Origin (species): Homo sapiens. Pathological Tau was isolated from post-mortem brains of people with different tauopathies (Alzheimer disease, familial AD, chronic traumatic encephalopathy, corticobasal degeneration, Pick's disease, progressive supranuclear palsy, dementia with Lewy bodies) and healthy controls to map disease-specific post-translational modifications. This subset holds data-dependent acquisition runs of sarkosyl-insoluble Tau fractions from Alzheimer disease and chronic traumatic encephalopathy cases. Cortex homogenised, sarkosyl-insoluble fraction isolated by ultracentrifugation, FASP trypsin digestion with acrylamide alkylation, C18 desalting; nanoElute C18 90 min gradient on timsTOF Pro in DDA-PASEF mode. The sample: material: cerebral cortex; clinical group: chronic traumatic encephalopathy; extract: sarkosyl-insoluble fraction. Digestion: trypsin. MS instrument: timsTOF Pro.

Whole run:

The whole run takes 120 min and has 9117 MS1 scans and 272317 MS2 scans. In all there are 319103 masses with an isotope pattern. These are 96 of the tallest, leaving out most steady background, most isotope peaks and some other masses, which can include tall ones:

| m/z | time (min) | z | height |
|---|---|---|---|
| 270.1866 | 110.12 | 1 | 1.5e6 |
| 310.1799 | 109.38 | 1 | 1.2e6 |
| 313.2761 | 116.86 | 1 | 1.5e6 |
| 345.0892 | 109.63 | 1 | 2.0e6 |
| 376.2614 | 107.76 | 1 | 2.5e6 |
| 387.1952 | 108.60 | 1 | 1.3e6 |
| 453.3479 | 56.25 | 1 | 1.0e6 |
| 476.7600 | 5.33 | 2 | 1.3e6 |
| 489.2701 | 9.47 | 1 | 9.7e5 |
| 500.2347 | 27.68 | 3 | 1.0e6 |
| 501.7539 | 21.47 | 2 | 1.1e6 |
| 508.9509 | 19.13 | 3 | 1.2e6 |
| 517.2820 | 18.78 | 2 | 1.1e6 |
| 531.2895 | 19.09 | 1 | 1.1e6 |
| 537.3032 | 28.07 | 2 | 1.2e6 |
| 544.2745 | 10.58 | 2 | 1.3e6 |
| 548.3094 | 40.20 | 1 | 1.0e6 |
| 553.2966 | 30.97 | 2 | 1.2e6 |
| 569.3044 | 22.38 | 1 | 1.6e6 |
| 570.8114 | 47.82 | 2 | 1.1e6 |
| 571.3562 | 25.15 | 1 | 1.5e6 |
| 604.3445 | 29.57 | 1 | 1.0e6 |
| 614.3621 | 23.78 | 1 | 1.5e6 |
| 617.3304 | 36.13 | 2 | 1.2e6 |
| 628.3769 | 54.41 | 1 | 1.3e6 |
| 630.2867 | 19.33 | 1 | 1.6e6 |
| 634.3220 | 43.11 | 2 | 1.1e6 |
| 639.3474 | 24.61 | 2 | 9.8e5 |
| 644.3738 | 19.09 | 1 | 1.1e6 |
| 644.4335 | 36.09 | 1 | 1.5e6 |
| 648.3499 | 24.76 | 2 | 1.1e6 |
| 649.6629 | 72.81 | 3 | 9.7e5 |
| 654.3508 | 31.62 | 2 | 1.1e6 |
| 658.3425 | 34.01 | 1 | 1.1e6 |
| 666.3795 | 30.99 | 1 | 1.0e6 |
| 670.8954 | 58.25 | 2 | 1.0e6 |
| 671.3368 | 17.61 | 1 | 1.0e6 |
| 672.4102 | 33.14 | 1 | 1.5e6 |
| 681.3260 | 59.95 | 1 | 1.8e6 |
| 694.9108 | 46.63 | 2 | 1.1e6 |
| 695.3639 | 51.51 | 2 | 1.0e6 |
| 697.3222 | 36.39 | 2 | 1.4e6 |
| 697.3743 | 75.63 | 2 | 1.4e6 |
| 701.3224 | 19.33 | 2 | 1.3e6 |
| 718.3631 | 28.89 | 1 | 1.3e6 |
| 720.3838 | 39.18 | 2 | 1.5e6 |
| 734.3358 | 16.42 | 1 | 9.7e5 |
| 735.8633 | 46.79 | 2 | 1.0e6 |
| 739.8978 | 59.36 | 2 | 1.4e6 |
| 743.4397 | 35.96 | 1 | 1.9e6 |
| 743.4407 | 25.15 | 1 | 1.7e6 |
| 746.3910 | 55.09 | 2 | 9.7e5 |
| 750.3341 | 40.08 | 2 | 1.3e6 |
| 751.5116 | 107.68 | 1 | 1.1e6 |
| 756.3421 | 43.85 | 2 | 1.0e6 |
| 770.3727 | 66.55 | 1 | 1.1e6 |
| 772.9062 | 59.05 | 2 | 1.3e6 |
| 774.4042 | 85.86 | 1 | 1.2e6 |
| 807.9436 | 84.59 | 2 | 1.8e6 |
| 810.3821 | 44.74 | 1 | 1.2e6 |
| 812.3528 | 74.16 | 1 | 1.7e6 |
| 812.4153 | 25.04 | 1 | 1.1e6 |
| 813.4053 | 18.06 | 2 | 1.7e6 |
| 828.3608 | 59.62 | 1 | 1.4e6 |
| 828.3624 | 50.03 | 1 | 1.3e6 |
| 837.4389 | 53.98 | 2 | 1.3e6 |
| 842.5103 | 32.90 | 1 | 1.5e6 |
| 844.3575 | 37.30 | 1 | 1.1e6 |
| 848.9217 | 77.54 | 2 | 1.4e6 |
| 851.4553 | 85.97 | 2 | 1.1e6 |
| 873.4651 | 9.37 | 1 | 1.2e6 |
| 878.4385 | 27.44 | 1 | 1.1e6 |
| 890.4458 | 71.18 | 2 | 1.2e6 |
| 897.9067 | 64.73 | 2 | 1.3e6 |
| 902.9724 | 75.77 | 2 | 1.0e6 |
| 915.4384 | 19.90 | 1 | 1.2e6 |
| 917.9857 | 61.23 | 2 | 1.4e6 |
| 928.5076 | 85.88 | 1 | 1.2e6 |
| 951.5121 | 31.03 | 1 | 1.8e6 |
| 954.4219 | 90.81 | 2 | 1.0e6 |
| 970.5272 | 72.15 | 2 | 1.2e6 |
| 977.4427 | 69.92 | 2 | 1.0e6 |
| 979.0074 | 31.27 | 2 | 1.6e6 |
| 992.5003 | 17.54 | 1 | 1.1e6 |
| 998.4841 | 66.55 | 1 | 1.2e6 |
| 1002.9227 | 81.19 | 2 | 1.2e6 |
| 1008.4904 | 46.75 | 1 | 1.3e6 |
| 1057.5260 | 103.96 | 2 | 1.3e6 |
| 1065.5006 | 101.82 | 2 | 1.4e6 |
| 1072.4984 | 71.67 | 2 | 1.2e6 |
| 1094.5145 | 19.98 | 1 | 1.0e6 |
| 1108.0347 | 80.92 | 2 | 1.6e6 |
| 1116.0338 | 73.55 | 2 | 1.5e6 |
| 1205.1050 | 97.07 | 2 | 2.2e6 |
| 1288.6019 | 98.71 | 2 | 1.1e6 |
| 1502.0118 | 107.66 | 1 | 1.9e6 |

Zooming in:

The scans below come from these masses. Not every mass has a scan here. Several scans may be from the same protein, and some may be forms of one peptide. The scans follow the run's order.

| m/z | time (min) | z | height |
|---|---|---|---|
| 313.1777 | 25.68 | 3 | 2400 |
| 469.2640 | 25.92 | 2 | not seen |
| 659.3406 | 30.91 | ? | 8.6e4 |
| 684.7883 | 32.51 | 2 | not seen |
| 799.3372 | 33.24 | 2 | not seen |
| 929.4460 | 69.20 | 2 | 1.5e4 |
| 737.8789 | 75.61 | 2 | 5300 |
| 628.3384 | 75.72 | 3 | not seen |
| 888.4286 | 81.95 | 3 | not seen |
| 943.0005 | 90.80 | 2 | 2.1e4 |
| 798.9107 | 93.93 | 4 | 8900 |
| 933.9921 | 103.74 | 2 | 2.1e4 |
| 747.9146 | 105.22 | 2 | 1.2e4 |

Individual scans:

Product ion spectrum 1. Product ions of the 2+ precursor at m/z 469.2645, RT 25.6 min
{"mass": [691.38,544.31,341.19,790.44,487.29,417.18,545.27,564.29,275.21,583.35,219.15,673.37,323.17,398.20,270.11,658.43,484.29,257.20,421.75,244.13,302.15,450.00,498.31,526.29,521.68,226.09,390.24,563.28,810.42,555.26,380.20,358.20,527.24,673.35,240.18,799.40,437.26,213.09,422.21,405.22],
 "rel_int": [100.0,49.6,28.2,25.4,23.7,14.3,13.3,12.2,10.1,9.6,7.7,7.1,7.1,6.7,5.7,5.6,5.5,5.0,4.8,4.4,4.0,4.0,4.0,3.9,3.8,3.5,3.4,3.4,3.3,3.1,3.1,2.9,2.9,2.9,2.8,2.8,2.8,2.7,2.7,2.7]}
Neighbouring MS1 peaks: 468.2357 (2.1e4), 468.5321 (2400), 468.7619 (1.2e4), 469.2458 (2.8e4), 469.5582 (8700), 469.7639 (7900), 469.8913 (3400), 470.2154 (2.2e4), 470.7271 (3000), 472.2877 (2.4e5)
Possible sequences: {"FVFGPDKK": "uncertain", "FVGFPDKK": "uncertain"}
Identified fragments (best match): y2 275.21 | y3 390.24 | y4 487.29 | y5 544.31 | y6 691.38 | y7 790.44 | y6-18 673.37 | a2 219.15 | int(PD) 213.09 | int(GPD) 270.11 | int(FGP) 302.15 | int(PDK) 341.19 | int(GPDK) 398.20 | int(FGPD) 417.18

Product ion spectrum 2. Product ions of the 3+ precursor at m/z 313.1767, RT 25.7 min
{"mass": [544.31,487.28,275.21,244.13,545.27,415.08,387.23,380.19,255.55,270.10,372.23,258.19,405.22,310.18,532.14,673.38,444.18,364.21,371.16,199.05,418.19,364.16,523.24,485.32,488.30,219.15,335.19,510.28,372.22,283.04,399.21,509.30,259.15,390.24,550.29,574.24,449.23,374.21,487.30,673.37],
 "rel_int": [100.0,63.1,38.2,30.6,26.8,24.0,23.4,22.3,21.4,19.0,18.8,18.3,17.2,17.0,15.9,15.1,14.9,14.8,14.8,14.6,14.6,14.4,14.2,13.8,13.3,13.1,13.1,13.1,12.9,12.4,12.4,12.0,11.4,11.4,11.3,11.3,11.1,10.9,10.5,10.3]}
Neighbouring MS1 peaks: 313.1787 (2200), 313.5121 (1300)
Possible sequences: {"FVGFPDKK": "uncertain", "FVFGPDKK": "outside chance"}
Identified fragments (best match): y2 275.21 | y3 390.24 | y4 487.28 | y2-17 258.19 | y3-18 372.22 | y6-18 673.37 | a2 219.15

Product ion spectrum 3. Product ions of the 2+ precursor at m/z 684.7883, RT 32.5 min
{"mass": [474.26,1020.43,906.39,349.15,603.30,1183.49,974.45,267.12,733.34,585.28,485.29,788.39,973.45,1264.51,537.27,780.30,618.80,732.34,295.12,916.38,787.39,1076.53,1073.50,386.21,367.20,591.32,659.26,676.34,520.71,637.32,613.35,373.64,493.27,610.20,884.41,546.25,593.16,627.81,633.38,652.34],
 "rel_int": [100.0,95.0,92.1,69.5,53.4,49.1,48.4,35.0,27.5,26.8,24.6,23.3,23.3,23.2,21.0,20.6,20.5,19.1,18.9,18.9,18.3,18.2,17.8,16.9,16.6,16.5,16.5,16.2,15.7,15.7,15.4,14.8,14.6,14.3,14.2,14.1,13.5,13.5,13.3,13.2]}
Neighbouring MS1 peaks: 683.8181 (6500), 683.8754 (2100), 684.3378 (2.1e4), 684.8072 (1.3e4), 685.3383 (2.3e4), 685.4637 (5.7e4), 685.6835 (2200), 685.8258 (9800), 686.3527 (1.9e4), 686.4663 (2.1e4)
Possible sequences: {"NAYNC(pam)EEPTEK": "secure"}
Identified fragments: y4 474.26 | y5 603.30 | y6 732.34 | y7 906.39 | y8 1020.43 | y9 1183.49 | b3 349.15 | y5-18 585.28

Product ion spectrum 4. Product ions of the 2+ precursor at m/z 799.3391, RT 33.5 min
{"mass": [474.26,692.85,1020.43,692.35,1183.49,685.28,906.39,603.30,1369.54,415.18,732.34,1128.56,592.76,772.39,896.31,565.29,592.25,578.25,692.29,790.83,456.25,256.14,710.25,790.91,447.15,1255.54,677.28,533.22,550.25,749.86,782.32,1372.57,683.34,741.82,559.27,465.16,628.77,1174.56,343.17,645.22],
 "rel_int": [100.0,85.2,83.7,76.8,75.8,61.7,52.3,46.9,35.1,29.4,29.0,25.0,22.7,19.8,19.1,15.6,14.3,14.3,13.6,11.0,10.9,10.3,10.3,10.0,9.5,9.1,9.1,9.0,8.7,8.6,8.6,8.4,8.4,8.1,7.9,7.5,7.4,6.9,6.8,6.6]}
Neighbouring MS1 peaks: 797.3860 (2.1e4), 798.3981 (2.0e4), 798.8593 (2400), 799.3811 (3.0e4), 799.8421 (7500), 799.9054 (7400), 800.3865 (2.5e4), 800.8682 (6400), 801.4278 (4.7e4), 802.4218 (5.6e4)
Against scan 3, this peptide measures about 229.10 Da heavier. Shared peaks include scan 3's y4, y5, y6, y7, y8 and y9. Moved by the same mass: that scan's b3 to 578.25 (b5 here).
Possible sequences: {"DIN(deam)AYNC(pam)EEPTEK": "favoured"}
Identified fragments: y4 474.26 | y5 603.30 | y6 732.34 | y7 906.39 | y8 1020.43 | y9 1183.49 | y9(2+) 592.25 | y11 1369.54 | y11(2+) 685.28 | y12(2+) 741.82 | b4 415.18 | b5 578.25 | b6 692.29 | y4-18 456.25 | a5 550.25 | p-17(2+) 790.83

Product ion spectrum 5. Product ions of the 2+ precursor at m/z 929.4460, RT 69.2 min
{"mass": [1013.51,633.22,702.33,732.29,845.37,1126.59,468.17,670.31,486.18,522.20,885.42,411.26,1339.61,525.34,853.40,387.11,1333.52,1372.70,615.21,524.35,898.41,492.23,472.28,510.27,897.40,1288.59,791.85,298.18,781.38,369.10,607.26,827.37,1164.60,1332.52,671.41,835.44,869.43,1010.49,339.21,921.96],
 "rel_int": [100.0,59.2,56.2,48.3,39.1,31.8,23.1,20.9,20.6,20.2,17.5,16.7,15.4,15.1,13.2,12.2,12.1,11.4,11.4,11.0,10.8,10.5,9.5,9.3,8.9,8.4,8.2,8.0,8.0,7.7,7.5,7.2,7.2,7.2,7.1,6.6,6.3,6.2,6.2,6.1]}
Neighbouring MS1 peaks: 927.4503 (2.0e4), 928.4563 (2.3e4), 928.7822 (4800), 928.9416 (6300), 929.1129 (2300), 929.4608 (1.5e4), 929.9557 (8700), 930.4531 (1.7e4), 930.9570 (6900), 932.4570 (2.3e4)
Possible sequences: no confident match

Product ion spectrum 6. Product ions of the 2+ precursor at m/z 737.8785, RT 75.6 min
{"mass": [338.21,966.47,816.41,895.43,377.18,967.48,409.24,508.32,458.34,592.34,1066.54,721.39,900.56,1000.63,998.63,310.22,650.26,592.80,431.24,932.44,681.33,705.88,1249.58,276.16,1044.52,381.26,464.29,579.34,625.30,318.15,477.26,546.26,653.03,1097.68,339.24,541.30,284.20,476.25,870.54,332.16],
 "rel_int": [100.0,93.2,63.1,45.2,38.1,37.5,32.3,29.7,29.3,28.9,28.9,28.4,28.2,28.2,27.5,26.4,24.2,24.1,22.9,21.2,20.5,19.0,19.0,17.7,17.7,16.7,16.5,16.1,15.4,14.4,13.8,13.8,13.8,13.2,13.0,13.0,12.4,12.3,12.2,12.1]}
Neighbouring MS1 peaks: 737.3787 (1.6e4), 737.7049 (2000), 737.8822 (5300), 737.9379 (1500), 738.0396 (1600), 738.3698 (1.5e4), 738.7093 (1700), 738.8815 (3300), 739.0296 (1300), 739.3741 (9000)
Possible sequences: {"LLGM(ox)LDPAEKDEK": "favoured"}
Identified fragments: y2 276.16 | y7 816.41 | y9 1044.52 | y12(2+) 681.33 | b3 284.20 | b4 431.24 | b10-18 1066.54 | p-64(2+) 705.88

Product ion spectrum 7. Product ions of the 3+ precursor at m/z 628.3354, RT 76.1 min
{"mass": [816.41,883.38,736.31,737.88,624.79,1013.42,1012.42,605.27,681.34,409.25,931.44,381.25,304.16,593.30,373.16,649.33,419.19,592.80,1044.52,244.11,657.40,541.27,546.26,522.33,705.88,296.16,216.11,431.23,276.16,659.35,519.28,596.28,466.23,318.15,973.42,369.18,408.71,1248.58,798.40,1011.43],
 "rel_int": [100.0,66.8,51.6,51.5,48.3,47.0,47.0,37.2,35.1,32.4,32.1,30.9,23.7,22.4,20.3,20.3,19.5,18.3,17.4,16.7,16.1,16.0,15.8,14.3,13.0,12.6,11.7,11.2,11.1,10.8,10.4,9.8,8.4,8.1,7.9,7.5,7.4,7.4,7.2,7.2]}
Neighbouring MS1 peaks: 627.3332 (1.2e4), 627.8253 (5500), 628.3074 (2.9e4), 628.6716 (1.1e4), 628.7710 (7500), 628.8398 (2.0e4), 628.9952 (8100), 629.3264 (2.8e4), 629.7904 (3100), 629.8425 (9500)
Possible sequences: {"(pyro)-ELAILLGM(ox)LDPAEKDEK": "favoured"}
Identified fragments: y2 276.16 | y4 519.28 | y7 816.41 | y7(2+) 408.71 | y8 931.44 | y8(2+) 466.23 | y9 1044.52 | y10(2+) 596.28 | y11 1248.58 | y11(2+) 624.79 | y12(2+) 681.34 | y13(2+) 737.88 | b3 296.16 | b4 409.25 | b5 522.33 | y7-18 798.40 | y11-64(2+) 592.80 | y12-64(2+) 649.33 | y13-64(2+) 705.88 | a4 381.25 | int(LLGM(ox)) 431.23 | int(PAEKD) 541.27 | y11-64(2+)+i 593.30

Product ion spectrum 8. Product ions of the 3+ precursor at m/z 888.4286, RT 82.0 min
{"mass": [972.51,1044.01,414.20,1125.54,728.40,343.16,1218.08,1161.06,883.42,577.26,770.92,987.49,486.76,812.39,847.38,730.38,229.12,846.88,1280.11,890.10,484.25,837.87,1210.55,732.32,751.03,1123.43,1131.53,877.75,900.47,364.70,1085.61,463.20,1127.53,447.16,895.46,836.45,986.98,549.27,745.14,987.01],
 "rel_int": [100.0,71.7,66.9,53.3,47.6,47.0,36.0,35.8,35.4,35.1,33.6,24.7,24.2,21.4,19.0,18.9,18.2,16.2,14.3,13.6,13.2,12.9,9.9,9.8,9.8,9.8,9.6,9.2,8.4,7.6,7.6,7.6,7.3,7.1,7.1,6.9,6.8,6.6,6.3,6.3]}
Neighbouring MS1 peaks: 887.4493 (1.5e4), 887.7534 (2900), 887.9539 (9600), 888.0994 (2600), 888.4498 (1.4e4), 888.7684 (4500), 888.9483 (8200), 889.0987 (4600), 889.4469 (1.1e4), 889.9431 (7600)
Possible sequences: {"DINAYNC(pam)EEPTEKLPFPIIDDR": "probable"}
Identified fragments: y6 728.40 | y6(2+) 364.70 | y8 972.51 | y8(2+) 486.76 | y9 1085.61 | y13(2+) 770.92 | y16(2+) 986.98 | y17(2+) 1044.01 | y18(2+) 1125.54 | y19(2+) 1161.06 | y20(2+) 1218.08 | y20(3+) 812.39 | b2 229.12 | b3 343.16 | b4 414.20 | b5 577.26 | b9 1123.43 | b14-17(2+) 837.87

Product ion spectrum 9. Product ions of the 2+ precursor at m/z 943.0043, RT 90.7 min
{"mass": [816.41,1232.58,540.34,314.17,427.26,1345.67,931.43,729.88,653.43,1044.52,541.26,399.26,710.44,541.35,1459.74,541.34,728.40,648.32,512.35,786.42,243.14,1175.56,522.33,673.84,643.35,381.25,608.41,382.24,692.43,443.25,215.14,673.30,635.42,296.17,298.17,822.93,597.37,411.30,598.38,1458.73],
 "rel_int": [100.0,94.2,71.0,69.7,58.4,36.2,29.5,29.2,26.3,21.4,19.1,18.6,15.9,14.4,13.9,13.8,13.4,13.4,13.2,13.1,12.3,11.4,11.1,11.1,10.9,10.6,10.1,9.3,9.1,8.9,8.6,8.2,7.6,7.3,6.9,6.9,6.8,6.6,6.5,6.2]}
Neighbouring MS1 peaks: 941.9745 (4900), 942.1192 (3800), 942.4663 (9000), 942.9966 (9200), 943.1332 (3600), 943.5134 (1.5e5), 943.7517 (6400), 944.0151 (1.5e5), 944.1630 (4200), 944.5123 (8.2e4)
Possible sequences: {"ELAILLGMLDPAEKDEK": "secure"}
Identified fragments: y5 648.32 | y7 816.41 | y8 931.43 | y9 1044.52 | y10 1175.56 | y11 1232.58 | y12 1345.67 | y13(2+) 729.88 | y14(2+) 786.42 | b2 243.14 | b3 314.17 | b4 427.26 | b5 540.34 | b6 653.43 | b7 710.44 | b3-18 296.17 | b5-18 522.33 | b6-18 635.42 | b7-18 692.43 | a2 215.14 | a4 399.26 | a5 512.35 | int(PAEKD) 541.26

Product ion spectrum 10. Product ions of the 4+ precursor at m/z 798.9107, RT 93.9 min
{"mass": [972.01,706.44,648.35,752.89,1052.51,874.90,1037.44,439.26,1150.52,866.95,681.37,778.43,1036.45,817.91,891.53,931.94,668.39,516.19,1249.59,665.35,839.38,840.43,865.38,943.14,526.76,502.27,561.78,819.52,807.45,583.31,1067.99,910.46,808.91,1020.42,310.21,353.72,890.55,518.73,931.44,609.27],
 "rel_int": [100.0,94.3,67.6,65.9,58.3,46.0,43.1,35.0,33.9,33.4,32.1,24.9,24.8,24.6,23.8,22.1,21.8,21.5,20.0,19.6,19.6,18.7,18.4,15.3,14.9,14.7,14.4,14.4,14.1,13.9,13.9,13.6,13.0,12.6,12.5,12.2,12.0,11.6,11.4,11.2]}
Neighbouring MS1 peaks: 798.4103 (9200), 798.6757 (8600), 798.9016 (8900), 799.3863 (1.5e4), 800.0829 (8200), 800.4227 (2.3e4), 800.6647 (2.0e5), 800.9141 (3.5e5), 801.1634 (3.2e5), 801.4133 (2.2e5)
Possible sequences: no reliable match

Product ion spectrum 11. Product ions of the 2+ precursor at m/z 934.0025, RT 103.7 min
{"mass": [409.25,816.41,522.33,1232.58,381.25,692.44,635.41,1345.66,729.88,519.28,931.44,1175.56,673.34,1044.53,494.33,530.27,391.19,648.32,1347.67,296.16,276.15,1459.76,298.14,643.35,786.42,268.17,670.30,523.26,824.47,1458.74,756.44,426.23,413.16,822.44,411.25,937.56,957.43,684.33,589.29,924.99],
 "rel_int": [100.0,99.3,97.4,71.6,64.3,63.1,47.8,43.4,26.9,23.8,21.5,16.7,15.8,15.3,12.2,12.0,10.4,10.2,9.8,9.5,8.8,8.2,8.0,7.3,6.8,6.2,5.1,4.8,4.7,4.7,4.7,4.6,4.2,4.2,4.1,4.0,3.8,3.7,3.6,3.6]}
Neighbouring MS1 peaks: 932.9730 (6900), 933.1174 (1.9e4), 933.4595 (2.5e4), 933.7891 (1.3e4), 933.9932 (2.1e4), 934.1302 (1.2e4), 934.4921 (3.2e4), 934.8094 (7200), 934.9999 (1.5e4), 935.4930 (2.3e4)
Compared with scan 9, this peptide measures about 18.00 Da lighter. The peaks in common include that scan's y7, y8, y9, y10, y11, y12, y13(2+) and y14(2+). Shifted by that mass: scan 9's b3 to 296.16, b4 to 409.25, b5 to 522.33, b6 to 635.41, b7 to 692.44.
Possible sequences: {"(pyro)-ELAILLGMLDPAEKDEK": "favoured"}
Identified fragments: y2 276.15 | y4 519.28 | y5 648.32 | y7 816.41 | y8 931.44 | y9 1044.53 | y10 1175.56 | y11 1232.58 | y12 1345.66 | y12(2+) 673.34 | y13 1458.74 | y13(2+) 729.88 | y14(2+) 786.42 | b3 296.16 | b4 409.25 | b5 522.33 | b6 635.41 | b7 692.44 | a3 268.17 | a4 381.25 | a5 494.33 | p-18(2+) 924.99 | int(PAE) 298.14 | int(DPAE) 413.16 | int(PAEK) 426.23 | int(PAEKDE) 670.30

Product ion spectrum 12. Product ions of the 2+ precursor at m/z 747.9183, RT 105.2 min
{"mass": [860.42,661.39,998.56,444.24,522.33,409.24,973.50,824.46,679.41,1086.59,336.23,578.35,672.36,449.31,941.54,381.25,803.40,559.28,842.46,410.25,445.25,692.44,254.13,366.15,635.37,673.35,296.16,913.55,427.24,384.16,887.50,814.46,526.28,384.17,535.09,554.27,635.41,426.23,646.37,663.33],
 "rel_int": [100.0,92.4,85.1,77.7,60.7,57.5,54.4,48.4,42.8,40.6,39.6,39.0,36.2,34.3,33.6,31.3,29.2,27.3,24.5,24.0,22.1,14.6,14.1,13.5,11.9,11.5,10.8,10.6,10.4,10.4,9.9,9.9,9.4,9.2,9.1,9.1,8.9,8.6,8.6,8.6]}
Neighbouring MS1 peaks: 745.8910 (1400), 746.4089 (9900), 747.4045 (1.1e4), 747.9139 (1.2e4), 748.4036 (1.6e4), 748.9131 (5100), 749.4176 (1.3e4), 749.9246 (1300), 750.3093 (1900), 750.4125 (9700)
Possible sequences: {"(pyro)-ELAILLGMLDPAEK": "favoured"}
Identified fragments: y4 444.24 | y5 559.28 | y6 672.36 | y7 803.40 | y8 860.42 | y9 973.50 | y10 1086.59 | b3 296.16 | b4 409.24 | b5 522.33 | b6 635.41 | b7 692.44 | y4-18 426.23 | a4 381.25

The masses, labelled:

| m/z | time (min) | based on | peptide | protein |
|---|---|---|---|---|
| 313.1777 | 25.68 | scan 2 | FVGFPDKK (only a guess) | HAPLN1, if the peptide is right |
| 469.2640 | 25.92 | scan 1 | FVFGPDKK (uncertain) | PRDX6, if the peptide is right |
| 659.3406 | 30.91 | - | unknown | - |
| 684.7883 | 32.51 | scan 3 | NAYNC(pam)EEPTEK | PRDX6 |
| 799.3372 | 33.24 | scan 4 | DIN(deam)AYNC(pam)EEPTEK (uncertain) | PRDX6, if the peptide is right |
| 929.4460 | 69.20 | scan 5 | unknown | - |
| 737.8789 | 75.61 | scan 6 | LLGM(ox)LDPAEKDEK (uncertain) | PRDX6, if the peptide is right |
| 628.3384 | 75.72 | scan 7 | (pyro)-ELAILLGM(ox)LDPAEKDEK (uncertain) | PRDX6, if the peptide is right |
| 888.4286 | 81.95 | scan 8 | DINAYNC(pam)EEPTEKLPFPIIDDR | PRDX6 |
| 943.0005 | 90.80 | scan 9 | ELAILLGMLDPAEKDEK | PRDX6 |
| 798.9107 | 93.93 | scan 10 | unknown | - |
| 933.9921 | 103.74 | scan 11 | (pyro)-ELAILLGMLDPAEKDEK (uncertain) | PRDX6, if the peptide is right |
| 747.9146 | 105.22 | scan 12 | (pyro)-ELAILLGMLDPAEK (uncertain) | PRDX6, if the peptide is right |

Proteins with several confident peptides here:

- Scans 3, 8 and 9: 3 peptides of Peroxiredoxin-6 (PRDX6, P30041). These scans cover residues 85-106 and 109-125 of its 224 residues. Scans 1, 4, 6, 7, 11 and 12 may belong here too.